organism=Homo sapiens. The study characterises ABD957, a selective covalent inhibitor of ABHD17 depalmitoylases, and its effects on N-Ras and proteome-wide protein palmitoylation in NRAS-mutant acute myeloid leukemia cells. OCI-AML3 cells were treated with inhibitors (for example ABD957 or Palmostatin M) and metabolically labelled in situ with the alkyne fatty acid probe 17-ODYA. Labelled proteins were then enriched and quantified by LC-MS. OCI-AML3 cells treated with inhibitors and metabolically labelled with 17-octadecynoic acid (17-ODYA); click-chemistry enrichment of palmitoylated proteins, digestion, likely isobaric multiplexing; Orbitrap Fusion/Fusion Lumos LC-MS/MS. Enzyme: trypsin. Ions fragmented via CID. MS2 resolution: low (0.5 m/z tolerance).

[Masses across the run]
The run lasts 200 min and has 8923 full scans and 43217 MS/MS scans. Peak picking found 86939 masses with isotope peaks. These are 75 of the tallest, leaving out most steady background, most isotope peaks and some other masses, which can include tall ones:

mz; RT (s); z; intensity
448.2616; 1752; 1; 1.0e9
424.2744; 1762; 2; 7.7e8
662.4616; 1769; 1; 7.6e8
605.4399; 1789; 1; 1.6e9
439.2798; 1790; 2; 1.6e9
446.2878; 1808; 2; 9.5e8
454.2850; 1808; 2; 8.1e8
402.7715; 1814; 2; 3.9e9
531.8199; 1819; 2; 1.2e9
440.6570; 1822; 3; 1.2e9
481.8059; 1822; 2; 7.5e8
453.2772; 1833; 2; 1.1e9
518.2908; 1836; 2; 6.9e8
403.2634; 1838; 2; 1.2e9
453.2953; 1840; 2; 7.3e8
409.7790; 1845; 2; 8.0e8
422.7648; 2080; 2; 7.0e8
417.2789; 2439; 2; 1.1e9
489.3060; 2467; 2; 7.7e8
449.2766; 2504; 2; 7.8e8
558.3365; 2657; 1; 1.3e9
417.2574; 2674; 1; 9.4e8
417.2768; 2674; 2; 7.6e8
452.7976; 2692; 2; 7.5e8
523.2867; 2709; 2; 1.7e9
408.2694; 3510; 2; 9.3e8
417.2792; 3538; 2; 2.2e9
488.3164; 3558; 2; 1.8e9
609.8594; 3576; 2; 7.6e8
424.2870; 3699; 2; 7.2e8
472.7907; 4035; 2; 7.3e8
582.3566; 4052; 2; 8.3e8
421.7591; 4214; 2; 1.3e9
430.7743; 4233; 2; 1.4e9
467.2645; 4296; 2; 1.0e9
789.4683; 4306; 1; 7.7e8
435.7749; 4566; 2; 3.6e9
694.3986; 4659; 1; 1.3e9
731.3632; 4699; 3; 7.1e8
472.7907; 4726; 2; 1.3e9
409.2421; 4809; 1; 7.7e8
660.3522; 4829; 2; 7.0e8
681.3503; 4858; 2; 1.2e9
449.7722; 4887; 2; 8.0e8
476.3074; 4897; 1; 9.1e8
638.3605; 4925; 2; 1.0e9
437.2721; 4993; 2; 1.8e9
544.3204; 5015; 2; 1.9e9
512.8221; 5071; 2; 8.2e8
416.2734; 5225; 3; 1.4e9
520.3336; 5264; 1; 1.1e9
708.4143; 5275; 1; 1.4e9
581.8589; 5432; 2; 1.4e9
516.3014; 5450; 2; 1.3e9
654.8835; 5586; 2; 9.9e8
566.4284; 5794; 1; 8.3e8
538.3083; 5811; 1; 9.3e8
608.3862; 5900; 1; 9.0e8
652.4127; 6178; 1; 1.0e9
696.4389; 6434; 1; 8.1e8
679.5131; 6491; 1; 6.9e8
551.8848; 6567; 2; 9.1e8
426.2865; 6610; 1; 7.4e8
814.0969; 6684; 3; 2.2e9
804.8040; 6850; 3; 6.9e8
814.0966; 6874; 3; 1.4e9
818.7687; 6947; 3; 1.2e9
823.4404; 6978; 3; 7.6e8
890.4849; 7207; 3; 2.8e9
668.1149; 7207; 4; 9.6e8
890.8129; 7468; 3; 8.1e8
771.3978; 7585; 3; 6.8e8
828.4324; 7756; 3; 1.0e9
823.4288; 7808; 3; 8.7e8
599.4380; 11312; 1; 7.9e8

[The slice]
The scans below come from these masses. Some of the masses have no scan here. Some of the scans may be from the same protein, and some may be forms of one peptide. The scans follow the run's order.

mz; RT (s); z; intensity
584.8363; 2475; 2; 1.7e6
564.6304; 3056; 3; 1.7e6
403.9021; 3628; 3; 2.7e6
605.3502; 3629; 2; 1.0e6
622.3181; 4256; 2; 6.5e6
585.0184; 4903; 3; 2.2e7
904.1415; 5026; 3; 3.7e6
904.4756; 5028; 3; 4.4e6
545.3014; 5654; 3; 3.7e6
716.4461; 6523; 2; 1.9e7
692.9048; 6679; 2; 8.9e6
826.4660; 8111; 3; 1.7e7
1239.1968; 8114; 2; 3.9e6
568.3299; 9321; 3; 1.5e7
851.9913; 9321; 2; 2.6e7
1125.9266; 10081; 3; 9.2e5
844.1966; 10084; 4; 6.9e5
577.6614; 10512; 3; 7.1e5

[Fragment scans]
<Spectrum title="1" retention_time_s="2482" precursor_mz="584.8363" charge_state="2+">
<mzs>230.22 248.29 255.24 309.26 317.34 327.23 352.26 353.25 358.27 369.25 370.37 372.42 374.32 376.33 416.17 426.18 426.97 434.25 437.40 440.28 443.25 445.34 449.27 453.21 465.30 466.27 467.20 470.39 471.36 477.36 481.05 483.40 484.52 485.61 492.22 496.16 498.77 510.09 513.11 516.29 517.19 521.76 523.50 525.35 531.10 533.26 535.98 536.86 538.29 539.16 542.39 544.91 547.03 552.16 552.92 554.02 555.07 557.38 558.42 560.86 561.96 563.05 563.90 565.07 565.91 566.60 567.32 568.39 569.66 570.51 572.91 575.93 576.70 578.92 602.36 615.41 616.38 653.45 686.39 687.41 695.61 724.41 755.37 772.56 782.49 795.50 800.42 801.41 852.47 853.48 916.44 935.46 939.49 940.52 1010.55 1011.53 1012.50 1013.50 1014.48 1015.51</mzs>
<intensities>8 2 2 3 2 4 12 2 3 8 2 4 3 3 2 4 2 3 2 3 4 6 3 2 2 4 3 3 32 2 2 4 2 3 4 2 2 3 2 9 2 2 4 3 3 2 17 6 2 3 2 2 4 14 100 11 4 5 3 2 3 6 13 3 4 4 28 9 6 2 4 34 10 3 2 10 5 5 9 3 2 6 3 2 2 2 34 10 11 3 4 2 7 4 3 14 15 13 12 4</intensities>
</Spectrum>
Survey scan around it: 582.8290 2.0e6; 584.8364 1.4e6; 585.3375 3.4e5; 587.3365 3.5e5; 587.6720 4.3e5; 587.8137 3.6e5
Putative peptide: [TMT6plex]-SGAAVANPPR
Estimated probability: 99%
Assignments: 352.26 y3-NH3+, 353.25 y3-NH3+ 13C, 369.25 y3+, 370.37 y3+ 13C, 374.32 b2+, 445.34 b3+, 466.27 y4-NH3+, 516.29 b4+, 517.19 b4+ 13C, 575.93 p-H2O++, 615.41 b5+, 616.38 b5+ 13C, 653.45 y6+, 686.39 b6+, 687.41 b6+ 13C, 724.41 y7+, 782.49 b7-H2O+, 795.50 y8+, 800.42 b7+, 801.41 b7+ 13C, 852.47 y9+, 853.48 y9+ 13C

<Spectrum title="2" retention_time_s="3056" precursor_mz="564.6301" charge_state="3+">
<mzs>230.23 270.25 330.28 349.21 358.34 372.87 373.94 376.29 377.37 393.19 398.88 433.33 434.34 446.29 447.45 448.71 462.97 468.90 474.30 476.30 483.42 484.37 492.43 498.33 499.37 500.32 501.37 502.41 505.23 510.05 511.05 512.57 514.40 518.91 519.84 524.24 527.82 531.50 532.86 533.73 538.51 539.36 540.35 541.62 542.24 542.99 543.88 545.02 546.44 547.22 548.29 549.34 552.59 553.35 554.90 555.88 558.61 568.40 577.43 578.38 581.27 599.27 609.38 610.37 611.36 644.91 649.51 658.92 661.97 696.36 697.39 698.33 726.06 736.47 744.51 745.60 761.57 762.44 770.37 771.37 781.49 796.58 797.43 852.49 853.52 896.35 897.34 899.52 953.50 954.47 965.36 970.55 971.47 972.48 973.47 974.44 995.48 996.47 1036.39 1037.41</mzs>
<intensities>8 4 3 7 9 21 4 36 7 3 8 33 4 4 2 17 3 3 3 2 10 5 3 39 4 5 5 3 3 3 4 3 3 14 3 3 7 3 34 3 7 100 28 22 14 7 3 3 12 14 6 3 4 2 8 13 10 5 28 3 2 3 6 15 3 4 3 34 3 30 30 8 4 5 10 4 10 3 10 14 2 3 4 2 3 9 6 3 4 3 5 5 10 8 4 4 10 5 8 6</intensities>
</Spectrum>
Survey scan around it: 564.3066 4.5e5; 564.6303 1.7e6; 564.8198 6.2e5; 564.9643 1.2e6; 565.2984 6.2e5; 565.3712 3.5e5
Putative peptide: VAAQC[Carbamidomethyl]SHAAVSAYK[TMT6plex]
Estimated probability: 99%
Assignments: 358.34 y1-H2O+, 376.29 y1+, 377.37 y1+ 13C, 398.88 y5++, 448.71 b9++, 498.33 b10++, 532.86 b11-H2O++, 539.36 y2+, 540.35 y2+ 13C, 541.62 b11++, 558.61 p-H2O+++, 577.43 b12++, 610.37 y3+, 611.36 y3+ 13C, 658.92 b13++, 697.39 y4+, 698.33 y4+ 13C, 761.57 y12++, 796.58 y5+, 896.35 b9+, 897.34 b9+ 13C, 995.48 b10+, 996.47 b10+ 13C

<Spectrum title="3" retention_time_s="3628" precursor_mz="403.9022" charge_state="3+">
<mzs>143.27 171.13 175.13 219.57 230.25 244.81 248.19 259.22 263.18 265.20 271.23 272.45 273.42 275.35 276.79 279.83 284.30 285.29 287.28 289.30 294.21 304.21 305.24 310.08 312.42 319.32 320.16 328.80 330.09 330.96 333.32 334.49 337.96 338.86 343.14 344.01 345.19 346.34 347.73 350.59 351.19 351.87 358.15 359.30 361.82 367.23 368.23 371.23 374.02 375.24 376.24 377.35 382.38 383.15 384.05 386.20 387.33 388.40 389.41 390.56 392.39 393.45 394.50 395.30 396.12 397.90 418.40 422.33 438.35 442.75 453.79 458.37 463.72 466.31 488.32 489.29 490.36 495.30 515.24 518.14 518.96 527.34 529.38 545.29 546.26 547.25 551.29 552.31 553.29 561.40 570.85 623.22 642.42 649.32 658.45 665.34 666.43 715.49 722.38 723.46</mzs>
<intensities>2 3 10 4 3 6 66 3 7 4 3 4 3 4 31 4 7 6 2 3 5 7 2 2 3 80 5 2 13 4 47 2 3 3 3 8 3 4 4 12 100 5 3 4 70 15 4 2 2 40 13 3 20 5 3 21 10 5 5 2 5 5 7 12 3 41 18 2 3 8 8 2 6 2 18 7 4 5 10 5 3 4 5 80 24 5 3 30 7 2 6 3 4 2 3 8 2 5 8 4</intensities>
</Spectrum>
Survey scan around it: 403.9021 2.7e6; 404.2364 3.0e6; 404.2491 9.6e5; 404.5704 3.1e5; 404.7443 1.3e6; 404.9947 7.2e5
Putative peptide: [TMT6plex]-HAGGLGLAER
Estimated probability: 99%
Assignments: 175.13 y1+, 248.19 b3++, 276.79 b4++, 304.21 y2+, 330.09 y6++, 333.32 b5++, 361.82 b6++, 367.23 b1+, 368.23 b1+ 13C, 375.24 y3+, 376.24 y3+ 13C, 397.90 p-H2O+++, 418.40 b7++, 438.35 b2+, 488.32 y4+, 489.29 y4+ 13C, 495.30 b3+, 545.29 y5+, 546.26 y5+ 13C, 552.31 b4+, 553.29 b4+ 13C, 658.45 y6+, 665.34 b5+, 666.43 b5+ 13C, 715.49 y7+, 722.38 b6+, 723.46 b6+ 13C

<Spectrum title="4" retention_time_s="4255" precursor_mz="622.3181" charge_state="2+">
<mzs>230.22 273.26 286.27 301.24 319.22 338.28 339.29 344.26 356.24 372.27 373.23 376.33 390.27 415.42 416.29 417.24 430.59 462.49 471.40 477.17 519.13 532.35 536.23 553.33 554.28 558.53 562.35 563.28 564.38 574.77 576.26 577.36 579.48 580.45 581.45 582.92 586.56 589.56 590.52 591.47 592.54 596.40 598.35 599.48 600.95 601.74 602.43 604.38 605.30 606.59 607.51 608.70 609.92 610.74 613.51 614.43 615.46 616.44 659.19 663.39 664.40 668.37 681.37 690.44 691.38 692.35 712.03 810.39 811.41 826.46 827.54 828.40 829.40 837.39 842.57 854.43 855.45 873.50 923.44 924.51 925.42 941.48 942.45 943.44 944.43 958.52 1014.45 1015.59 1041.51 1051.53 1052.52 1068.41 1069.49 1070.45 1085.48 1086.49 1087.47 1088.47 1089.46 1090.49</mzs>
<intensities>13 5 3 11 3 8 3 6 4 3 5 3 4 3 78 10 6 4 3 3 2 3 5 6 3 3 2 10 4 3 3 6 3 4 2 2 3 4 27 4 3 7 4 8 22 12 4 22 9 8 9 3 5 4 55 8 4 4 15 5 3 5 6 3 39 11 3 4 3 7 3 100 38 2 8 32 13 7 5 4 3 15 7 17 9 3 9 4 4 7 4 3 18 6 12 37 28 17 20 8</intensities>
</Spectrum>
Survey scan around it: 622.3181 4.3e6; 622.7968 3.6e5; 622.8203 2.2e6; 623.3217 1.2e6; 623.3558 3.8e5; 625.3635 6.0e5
Putative peptide: [TMT6plex]-ADFQYSQR
Estimated probability: 99%
Assignments: 273.26 a1+, 301.24 b1+, 373.23 y3-NH3+, 390.27 y3+, 416.29 b2+, 417.24 b2+ 13C, 536.23 y4-NH3+, 553.33 y4+, 563.28 b3+, 564.38 b3+ 13C, 613.51 p-H2O++, 681.37 y5+, 691.38 b4+, 692.35 b4+ 13C, 810.39 y6-H2O+, 826.46 a5+, 828.40 y6+, 829.40 y6+ 13C, 837.39 b5-NH3+, 854.43 b5+, 855.45 b5+ 13C, 923.44 b6-H2O+, 941.48 b6+, 942.45 b6+ 13C, 943.44 y7+, 944.43 y7+ 13C, 1051.53 b7-H2O+, 1069.49 b7+, 1070.45 b7+ 13C

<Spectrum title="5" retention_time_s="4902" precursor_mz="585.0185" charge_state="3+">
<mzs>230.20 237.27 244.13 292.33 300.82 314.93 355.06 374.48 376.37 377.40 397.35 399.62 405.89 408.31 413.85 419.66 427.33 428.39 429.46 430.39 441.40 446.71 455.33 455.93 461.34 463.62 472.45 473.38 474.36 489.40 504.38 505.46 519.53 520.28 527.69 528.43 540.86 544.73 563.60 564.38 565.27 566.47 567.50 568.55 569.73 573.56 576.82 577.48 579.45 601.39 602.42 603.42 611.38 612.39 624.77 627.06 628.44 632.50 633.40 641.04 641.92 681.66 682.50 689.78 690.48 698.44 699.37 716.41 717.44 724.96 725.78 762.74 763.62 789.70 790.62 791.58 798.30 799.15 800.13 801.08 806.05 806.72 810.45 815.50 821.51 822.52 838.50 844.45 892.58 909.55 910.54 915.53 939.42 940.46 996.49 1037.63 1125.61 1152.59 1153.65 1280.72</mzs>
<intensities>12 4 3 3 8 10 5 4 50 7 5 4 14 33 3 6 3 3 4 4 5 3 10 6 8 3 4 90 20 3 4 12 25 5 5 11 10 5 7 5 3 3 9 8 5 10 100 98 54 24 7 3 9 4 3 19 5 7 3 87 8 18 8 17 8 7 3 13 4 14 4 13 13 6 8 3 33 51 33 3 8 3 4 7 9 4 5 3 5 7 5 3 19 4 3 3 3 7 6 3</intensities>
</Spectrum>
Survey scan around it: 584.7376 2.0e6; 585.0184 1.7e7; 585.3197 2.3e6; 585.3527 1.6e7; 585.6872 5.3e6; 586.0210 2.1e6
Putative peptide: [TMT6plex]-LREPIAQDQPK[TMT6plex]
Estimated probability: 99%
Assignments: 314.93 b3++, 376.37 y1+, 377.40 y1+ 13C, 455.33 b6++ or y2-H2O+, 473.38 y2+, 474.36 y2+ 13C, 519.53 b7++, 576.82 b8++, 601.39 y3+, 602.42 y3+ 13C, 611.38 b3-NH3+, 612.39 b3-NH3+ 13C, 628.44 b3+, 641.04 b9++, 689.78 b10++, 698.44 y4-H2O+, 716.41 y4+, 717.44 y4+ 13C, 821.51 b5-NH3+, 822.52 b5-NH3+ 13C, 838.50 b5+, 844.45 y5+, 892.58 b6-NH3+, 909.55 b6+, 910.54 b6+ 13C, 915.53 y6+, 1037.63 b7+, 1125.61 y8+, 1152.59 b8+, 1153.65 b8+ 13C, 1280.72 b9+

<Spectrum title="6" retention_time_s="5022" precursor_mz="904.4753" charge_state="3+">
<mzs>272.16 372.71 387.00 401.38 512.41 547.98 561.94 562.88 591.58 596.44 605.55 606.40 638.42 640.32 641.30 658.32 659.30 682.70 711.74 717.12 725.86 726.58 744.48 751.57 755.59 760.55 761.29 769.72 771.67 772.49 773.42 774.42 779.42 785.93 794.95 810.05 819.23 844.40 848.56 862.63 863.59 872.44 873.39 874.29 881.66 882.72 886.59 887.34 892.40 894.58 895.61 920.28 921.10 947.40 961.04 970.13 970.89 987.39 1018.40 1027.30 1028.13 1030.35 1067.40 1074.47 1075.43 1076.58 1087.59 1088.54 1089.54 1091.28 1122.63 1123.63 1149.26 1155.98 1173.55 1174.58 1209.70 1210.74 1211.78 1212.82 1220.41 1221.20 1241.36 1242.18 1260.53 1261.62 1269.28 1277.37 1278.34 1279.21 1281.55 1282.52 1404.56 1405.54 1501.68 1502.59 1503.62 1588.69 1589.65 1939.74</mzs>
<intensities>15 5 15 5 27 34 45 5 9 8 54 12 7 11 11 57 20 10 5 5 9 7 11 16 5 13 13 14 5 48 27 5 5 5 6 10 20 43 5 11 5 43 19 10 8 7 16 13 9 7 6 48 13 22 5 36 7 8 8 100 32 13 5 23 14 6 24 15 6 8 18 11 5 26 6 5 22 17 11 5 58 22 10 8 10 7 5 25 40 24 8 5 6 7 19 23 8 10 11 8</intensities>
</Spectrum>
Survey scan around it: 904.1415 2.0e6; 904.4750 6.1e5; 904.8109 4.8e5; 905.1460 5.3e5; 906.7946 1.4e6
Putative peptide: [TMT6plex]-GGAK[TMT6plex]PPGVSPGSSVSDVDQEEPR with an M+1 precursor
Estimated probability: 99%
Assignments: 272.16 y2+, 387.00 b4++, 512.41 b7++, 561.94 b8++, 605.55 b9++, 640.32 y5-H2O+, 658.32 y5+, 659.30 y5+ 13C, 682.70 b11++, 717.12 b12-H2O++, 725.86 b12++, 744.48 a4+, 751.57 y14++, 769.72 b13++, 772.49 b4+, 785.93 y15-H2O++, 794.95 y15++, 810.05 b14-H2O++, 819.23 b14++, 844.40 y16++, 862.63 b15++, 872.44 y7+, 873.39 y7+ 13C, 920.28 b16++, 970.13 y19++, 987.39 y8+, 1027.30 b18++, 1074.47 y9+, 1075.43 y9+ 13C, 1091.28 b19++, 1122.63 b8+, 1123.63 b8+ 13C, 1155.98 b20++, 1173.55 y10+, 1174.58 y10+ 13C, 1209.70 b9+, 1210.74 b9+ 13C, 1220.41 b21++, 1260.53 y11+, 1261.62 y11+ 13C, 1404.56 y13+, 1501.68 y14+, 1588.69 y15+, 1589.65 y15+ 13C

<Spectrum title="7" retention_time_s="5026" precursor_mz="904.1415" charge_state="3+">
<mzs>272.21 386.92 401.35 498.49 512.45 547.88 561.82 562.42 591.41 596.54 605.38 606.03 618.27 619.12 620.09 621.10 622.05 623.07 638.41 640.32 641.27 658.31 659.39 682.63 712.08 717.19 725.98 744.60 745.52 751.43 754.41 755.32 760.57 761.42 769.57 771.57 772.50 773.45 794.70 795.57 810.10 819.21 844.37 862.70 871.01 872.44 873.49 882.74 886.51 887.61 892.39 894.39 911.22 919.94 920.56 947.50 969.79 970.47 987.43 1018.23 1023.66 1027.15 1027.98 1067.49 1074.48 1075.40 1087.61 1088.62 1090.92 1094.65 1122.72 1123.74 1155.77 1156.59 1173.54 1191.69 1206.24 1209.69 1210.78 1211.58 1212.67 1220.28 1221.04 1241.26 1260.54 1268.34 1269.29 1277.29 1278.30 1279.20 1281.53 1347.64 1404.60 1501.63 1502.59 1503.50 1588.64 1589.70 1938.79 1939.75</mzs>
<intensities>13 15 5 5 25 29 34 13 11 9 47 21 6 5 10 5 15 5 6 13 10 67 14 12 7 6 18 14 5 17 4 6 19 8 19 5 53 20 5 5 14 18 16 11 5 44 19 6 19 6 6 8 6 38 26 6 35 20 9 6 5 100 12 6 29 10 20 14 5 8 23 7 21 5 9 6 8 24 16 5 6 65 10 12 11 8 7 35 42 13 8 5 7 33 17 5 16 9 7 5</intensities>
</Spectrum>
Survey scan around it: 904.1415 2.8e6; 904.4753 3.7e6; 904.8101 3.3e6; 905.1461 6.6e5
Putative peptide: [TMT6plex]-GGAK[TMT6plex]PPGVSPGSSVSDVDQEEPR
Estimated probability: 99%
Assignments: 272.21 y2+, 386.92 b4++, 401.35 y3+, 512.45 b7++, 561.82 b8++, 605.38 b9++, 640.32 y5-H2O+, 658.31 y5+, 659.39 y5+ 13C, 682.63 b11++, 725.98 b12++, 751.43 y14++, 754.41 b4-H2O+, 755.32 y6-H2O+, 760.57 b13-H2O++, 769.57 b13++, 772.50 b4+, 810.10 b14-H2O++, 819.21 b14++, 844.37 y16++, 862.70 b15++, 872.44 y7+, 873.49 y7+ 13C, 919.94 b16++, 969.79 b17++, 987.43 y8+, 1018.23 b18-H2O++, 1023.66 b7+, 1027.15 b18++, 1074.48 y9+, 1075.40 y9+ 13C, 1122.72 b8+, 1123.74 b8+ 13C, 1155.77 b20++, 1173.54 y10+, 1191.69 b9-H2O+, 1209.69 b9+, 1210.78 b9+ 13C, 1212.67 y22++, 1220.28 b21++, 1260.54 y11+, 1347.64 y12+, 1404.60 y13+, 1501.63 y14+, 1502.59 y14+ 13C, 1588.64 y15+, 1589.70 y15+ 13C, 1938.79 y19+, 1939.75 y19+ 13C

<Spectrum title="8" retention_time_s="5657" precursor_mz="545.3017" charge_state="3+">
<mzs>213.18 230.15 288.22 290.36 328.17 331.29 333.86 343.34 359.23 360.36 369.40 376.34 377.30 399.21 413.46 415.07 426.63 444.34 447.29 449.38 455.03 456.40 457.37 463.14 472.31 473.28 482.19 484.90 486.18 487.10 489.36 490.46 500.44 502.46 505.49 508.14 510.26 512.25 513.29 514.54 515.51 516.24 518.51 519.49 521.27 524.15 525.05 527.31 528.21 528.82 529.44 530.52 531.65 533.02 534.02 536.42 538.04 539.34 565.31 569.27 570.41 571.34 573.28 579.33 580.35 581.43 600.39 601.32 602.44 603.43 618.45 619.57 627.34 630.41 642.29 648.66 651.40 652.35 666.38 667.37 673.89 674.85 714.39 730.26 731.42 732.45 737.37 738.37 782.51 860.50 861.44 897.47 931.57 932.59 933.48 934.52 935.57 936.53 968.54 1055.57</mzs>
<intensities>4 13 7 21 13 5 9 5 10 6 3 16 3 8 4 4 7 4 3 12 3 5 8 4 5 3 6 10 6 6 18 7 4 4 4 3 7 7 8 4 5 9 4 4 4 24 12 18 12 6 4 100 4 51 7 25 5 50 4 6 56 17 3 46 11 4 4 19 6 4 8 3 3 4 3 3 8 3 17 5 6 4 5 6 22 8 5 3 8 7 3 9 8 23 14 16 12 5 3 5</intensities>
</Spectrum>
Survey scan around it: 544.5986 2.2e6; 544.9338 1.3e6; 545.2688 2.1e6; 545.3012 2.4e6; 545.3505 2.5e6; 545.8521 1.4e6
Putative peptide: [TMT6plex]-GLGLPDDASPGHLR
Estimated probability: 99%
Assignments: 288.22 y2+, 290.36 y5++, 333.86 y6++, 449.38 b7++, 457.37 b3+, 482.19 y4+, 533.02 y10++, 539.34 p-H2O+++, 570.41 b4+, 571.34 b4+ 13C, 579.33 y5+, 580.35 y5+ 13C, 666.38 y6+, 737.37 y7+, 782.51 b6+, 897.47 b7+, 968.54 b8+, 1055.57 b9+

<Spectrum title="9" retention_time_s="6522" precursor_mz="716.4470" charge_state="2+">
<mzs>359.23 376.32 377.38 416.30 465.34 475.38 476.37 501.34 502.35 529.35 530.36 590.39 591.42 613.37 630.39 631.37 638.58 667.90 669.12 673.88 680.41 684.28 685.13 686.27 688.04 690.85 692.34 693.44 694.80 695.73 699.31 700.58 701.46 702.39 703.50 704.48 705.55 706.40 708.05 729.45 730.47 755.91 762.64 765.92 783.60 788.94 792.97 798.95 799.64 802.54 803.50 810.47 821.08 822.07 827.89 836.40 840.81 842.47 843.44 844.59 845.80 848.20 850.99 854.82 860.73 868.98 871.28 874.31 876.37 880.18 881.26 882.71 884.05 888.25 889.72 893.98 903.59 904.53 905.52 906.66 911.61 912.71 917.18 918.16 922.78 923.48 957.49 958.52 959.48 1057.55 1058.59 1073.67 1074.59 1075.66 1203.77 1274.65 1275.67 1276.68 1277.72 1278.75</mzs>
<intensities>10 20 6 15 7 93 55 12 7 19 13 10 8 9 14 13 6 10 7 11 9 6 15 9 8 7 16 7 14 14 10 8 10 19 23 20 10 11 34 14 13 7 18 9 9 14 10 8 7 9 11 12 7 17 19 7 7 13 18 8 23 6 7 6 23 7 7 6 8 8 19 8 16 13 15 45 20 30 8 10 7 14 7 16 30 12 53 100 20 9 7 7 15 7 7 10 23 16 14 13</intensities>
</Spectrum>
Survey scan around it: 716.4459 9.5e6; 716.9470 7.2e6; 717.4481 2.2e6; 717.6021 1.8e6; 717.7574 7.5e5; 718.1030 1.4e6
Putative peptide: [TMT6plex]-EGITVIDVK[TMT6plex]
Estimated probability: 99%
Assignments: 359.23 b1+, 376.32 y1+, 377.38 y1+ 13C, 416.30 b2+, 475.38 y2+, 501.34 a3+, 529.35 b3+, 590.39 y3+, 630.39 b4+, 703.50 y4+, 729.45 b5+, 802.54 y5+, 842.47 b6+, 903.59 y6+, 957.49 b7+, 1073.67 y8+

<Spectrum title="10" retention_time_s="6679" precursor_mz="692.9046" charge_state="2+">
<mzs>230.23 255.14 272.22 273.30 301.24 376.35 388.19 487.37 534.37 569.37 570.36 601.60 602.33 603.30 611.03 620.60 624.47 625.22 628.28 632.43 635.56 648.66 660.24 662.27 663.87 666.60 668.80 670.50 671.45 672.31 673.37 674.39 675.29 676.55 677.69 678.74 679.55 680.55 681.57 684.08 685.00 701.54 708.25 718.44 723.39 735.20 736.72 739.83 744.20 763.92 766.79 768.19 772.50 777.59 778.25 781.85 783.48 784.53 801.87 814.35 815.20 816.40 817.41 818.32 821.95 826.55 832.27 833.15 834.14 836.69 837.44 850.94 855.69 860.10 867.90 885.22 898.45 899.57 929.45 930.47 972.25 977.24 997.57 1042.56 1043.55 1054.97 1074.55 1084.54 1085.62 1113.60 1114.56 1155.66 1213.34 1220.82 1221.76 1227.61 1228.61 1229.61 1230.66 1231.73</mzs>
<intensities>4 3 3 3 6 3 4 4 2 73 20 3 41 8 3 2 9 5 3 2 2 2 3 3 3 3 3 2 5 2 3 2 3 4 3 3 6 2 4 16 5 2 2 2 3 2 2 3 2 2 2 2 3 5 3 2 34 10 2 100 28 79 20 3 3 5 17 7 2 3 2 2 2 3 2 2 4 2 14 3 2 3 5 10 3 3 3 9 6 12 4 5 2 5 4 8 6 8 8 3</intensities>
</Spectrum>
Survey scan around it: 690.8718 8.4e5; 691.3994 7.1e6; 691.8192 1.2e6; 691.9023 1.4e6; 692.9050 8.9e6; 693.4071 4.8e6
Putative peptide: [TMT6plex]-ASVDVDLLAPR
Estimated probability: 99%
Assignments: 255.14 y2-NH3+, 272.22 y2+, 301.24 b1+, 388.19 b2+, 487.37 b3+, 569.37 y5+, 570.36 y5+ 13C, 602.33 b4+, 603.30 b4+ 13C, 684.08 p-H2O++, 783.48 y7+, 784.53 y7+ 13C, 816.40 b6+, 817.41 b6+ 13C, 898.45 y8+, 899.57 y8+ 13C, 929.45 b7+, 930.47 b7+ 13C, 997.57 y9+, 1042.56 b8+, 1043.55 b8+ 13C, 1084.54 y10+, 1113.60 b9+, 1114.56 b9+ 13C

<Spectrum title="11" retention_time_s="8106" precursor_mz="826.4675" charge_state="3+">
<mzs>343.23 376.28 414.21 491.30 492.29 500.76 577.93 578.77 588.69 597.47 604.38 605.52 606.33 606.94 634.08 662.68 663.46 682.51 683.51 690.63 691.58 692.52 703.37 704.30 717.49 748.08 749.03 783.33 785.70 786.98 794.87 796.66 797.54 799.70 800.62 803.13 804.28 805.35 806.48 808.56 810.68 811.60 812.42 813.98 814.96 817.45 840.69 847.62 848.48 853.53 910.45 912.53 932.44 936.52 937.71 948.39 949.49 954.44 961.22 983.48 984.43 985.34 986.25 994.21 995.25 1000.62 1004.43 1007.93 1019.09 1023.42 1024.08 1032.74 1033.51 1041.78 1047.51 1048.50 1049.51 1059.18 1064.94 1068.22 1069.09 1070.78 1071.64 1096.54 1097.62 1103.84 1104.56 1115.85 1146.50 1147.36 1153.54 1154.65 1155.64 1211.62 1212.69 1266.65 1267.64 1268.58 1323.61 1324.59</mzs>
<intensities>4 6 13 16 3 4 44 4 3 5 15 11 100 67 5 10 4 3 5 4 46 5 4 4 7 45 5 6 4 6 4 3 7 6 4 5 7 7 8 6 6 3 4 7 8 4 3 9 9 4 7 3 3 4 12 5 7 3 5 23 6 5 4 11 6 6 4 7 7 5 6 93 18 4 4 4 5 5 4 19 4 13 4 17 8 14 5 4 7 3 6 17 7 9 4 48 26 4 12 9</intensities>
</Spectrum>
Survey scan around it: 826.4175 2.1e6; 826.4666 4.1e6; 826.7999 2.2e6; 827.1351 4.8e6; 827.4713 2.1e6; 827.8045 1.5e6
Putative peptide: TQIAPGSQTVLGIGPGPADLIDK[TMT6plex]
Estimated probability: 99%
Assignments: 343.23 b3+, 376.28 y1+, 414.21 b4+, 491.30 y2+, 492.29 y2+ 13C, 604.38 y3+, 606.33 y10++, 662.68 b14++ or y11++, 691.58 y12++, 717.49 y4+, 748.08 y13++, 783.33 b8+, 797.54 y14++, 937.71 b20++, 983.48 b10+, 984.43 b10+ 13C, 994.21 b21++, 1000.62 y7+, 1032.74 y19++, 1068.22 y20++, 1096.54 b11+, 1097.62 b11+ 13C, 1153.54 b12+, 1154.65 y9+, 1155.64 y9+ 13C, 1211.62 y10+, 1212.69 y10+ 13C, 1266.65 b13+, 1267.64 b13+ 13C, 1323.61 b14+, 1324.59 b14+ 13C

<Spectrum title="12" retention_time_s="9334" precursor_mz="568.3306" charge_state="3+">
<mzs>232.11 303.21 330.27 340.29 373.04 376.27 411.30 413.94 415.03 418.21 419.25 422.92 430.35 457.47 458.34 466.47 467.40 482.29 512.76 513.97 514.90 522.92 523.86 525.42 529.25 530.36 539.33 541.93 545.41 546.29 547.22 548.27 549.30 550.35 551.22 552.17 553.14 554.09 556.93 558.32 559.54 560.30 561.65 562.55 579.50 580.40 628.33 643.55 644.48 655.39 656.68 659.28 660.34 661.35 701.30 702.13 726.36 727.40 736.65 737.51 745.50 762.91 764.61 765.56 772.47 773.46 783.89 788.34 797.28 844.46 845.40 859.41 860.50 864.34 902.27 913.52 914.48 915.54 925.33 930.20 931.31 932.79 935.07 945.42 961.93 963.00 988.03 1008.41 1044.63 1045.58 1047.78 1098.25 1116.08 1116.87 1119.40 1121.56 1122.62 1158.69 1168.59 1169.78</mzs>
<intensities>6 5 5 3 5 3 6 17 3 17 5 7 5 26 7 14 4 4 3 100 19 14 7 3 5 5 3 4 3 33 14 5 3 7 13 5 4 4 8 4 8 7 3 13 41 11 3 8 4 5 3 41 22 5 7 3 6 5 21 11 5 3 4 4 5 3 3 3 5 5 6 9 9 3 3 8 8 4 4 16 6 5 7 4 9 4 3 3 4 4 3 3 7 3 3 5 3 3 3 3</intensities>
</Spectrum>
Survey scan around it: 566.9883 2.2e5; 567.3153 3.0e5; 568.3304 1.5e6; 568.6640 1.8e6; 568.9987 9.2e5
Putative peptide: [TMT6plex]-MLGLTVSLIQDAGR
Estimated probability: 99%
Assignments: 232.11 y2+, 303.21 y3+, 418.21 y4+, 419.25 y4+ 13C, 457.47 b7-H2O++, 466.47 b7++, 513.97 b8-H2O++, 522.92 b8++, 546.29 y5+, 547.22 y5+ 13C, 562.55 p-H2O+++, 579.50 b9++, 643.55 b10++, 659.28 y6+, 660.34 y6+ 13C, 736.65 b12++, 745.50 b5+, 772.47 y7+, 844.46 b6+, 859.41 y8+, 913.52 b7-H2O+, 1044.63 b8+

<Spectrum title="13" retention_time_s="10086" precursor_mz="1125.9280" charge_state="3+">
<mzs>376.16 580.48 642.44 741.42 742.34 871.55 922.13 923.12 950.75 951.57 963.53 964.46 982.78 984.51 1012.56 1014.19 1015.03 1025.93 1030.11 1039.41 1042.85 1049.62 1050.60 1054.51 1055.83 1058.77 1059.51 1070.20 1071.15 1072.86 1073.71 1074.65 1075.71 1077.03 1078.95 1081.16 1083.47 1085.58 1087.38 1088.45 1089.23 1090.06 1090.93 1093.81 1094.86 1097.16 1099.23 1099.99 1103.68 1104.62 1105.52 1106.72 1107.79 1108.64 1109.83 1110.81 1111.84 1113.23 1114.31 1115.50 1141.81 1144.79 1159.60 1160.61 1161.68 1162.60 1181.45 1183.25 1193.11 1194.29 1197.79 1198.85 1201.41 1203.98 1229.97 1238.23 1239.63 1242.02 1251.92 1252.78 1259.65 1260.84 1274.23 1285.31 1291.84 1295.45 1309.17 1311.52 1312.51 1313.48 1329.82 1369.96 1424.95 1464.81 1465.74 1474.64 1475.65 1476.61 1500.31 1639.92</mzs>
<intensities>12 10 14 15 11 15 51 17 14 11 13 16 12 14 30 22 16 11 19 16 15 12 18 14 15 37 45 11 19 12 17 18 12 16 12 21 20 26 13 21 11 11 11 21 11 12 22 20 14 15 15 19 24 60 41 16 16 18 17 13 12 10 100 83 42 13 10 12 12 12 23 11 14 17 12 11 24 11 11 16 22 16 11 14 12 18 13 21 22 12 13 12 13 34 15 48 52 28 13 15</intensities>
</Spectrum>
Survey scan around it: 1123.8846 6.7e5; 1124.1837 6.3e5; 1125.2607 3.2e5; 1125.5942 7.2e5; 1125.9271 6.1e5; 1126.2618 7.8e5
Putative peptide: [TMT6plex]-FIISMNDNFYPSVTWAVPVSESNVAK[TMT6plex] with an M+2 precursor
Estimated probability: 65%
Not ruled out: [TMT6plex]-FIISMNDN[Deamidated]FYPSVTWAVPVSESNVAK[TMT6plex] with an M+1 precursor 5%
The 1 Da shift has two readings: isotope or deamidation.
Assignments under the best match: 376.16 y1+, 580.48 y9++, 950.75 y16++, 963.53 y7+, 1050.60 b7+, 1058.77 b16++, 1159.60 y9+, 1160.61 y9+ 13C, 1311.52 b9+, 1329.82 y11+, 1474.64 b10+, 1475.65 b10+ 13C

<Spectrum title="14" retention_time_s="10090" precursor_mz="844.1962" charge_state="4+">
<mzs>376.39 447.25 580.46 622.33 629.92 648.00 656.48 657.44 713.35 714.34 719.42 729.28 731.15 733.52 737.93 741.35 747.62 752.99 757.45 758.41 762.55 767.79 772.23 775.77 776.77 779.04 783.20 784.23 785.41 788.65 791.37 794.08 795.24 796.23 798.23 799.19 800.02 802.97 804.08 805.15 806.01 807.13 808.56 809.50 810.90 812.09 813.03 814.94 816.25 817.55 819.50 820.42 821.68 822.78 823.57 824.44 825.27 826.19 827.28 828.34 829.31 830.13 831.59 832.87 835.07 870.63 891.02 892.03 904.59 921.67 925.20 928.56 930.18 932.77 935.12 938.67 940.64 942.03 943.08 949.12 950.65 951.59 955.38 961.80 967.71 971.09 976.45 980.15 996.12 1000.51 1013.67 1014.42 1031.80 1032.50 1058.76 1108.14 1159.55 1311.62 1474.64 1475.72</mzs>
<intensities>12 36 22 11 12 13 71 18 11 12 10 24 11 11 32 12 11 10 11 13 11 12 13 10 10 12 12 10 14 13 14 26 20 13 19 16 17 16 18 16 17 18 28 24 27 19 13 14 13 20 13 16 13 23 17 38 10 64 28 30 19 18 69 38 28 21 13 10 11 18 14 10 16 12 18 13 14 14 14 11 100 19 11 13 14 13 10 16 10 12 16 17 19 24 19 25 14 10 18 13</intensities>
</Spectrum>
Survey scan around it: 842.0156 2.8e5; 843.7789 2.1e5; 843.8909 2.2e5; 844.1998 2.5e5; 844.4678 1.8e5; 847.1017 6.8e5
Putative peptide: [TMT6plex]-FIISMNDNFYPSVTWAVPVSESNVAK[TMT6plex]
Estimated probability: 90%
Assignments: 376.39 y1+, 447.25 y2+, 656.48 b9++, 737.93 b10++, 747.62 y5+, 930.18 b14++, 950.65 y16++, 1032.50 b7-H2O+ or y17++, 1058.76 b16++, 1108.14 b17++, 1159.55 y9+, 1311.62 b9+, 1474.64 b10+, 1475.72 b10+ 13C

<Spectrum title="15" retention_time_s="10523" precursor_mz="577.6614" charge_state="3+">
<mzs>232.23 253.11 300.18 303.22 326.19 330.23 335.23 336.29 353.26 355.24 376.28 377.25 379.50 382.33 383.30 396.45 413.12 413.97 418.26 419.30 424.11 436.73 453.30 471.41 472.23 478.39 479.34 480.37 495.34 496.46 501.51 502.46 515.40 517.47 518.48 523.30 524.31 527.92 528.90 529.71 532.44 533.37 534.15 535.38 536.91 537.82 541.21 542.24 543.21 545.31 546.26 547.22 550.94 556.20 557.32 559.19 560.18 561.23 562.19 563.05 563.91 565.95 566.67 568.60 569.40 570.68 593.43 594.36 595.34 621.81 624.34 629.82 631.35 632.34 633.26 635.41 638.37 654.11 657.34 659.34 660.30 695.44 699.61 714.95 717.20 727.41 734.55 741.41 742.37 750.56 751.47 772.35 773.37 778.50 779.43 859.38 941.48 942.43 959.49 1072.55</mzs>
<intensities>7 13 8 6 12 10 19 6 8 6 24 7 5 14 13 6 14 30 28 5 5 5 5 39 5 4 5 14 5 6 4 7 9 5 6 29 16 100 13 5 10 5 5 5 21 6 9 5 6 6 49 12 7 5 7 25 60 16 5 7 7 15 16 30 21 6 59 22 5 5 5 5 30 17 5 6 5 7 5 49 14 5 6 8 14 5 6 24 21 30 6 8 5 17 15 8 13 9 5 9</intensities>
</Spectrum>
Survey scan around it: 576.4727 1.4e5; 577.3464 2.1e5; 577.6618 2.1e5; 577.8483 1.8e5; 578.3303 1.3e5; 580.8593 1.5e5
Putative peptide: [TMT6plex]-MLGLT[Formyl]VSLIQDAGR
Estimated probability: 45%
Assignments: 232.23 y2+, 303.22 y3+, 330.23 y6++, 418.26 y4+, 419.30 y4+ 13C, 527.92 b8-H2O++, 536.91 b8++, 546.26 y5+, 547.22 y5+ 13C, 593.43 b9++, 659.34 y6+, 660.30 y6+ 13C, 714.95 b11++, 741.41 b12-H2O++, 750.56 b12++, 772.35 y7+, 859.38 y8+, 941.48 b7-H2O+ or y9-NH3+, 959.49 b7+, 1072.55 b8+

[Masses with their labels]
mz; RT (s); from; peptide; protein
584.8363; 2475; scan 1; [TMT6plex]-SGAAVANPPR; PLPPR3
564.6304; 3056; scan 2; VAAQC[Carbamidomethyl]SHAAVSAYK[TMT6plex]; PTRH2
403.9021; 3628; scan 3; [TMT6plex]-HAGGLGLAER; PLPPR3
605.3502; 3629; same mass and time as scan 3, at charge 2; [TMT6plex]-HAGGLGLAER; PLPPR3
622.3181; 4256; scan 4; [TMT6plex]-ADFQYSQR; ABHD17A
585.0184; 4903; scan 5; [TMT6plex]-LREPIAQDQPK[TMT6plex]; FAM78A
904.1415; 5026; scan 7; [TMT6plex]-GGAK[TMT6plex]PPGVSPGSSVSDVDQEEPR; PLPPR3
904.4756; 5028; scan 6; [TMT6plex]-GGAK[TMT6plex]PPGVSPGSSVSDVDQEEPR with an M+1 precursor; PLPPR3
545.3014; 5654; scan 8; [TMT6plex]-GLGLPDDASPGHLR; PLPPR3
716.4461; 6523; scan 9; [TMT6plex]-EGITVIDVK[TMT6plex]; FAM78A
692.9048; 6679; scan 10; [TMT6plex]-ASVDVDLLAPR; PLPPR3
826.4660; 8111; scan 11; TQIAPGSQTVLGIGPGPADLIDK[TMT6plex]; PTRH2
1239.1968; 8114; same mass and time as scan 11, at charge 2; TQIAPGSQTVLGIGPGPADLIDK[TMT6plex]; PTRH2
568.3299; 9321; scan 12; [TMT6plex]-MLGLTVSLIQDAGR; PTRH2
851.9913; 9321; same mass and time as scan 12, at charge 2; [TMT6plex]-MLGLTVSLIQDAGR; PTRH2
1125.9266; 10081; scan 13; [TMT6plex]-FIISMNDNFYPSVTWAVPVSESNVAK[TMT6plex] with an M+2 precursor (uncertain); FAM78A, if the peptide is right
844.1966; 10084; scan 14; [TMT6plex]-FIISMNDNFYPSVTWAVPVSESNVAK[TMT6plex]; FAM78A
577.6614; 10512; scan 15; [TMT6plex]-MLGLT[Formyl]VSLIQDAGR (only a guess); PTRH2, if the peptide is right

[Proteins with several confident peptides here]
- Scans 1, 3, 6, 7, 8 and 10: 5 peptides of Phospholipid phosphatase-related protein type 3 (PLPPR3, Q6T4P5). These scans cover residues 352-362, 420-433, 526-535, 630-652 and 689-698 of its 718 residues.
- Scans 2, 11 and 12: 3 peptides of Peptidyl-tRNA hydrolase 2, mitochondrial (PTRH2, Q9Y3E5). These scans cover residues 82-95 and 135-171 of its 179 residues. Scan 15 may belong here too.
- Scans 5, 9 and 14: 3 peptides of Protein FAM78A (FAM78A, Q5JUQ0). These scans cover residues 36-44, 154-179 and 231-241 of its 283 residues. Scan 13 may belong here too.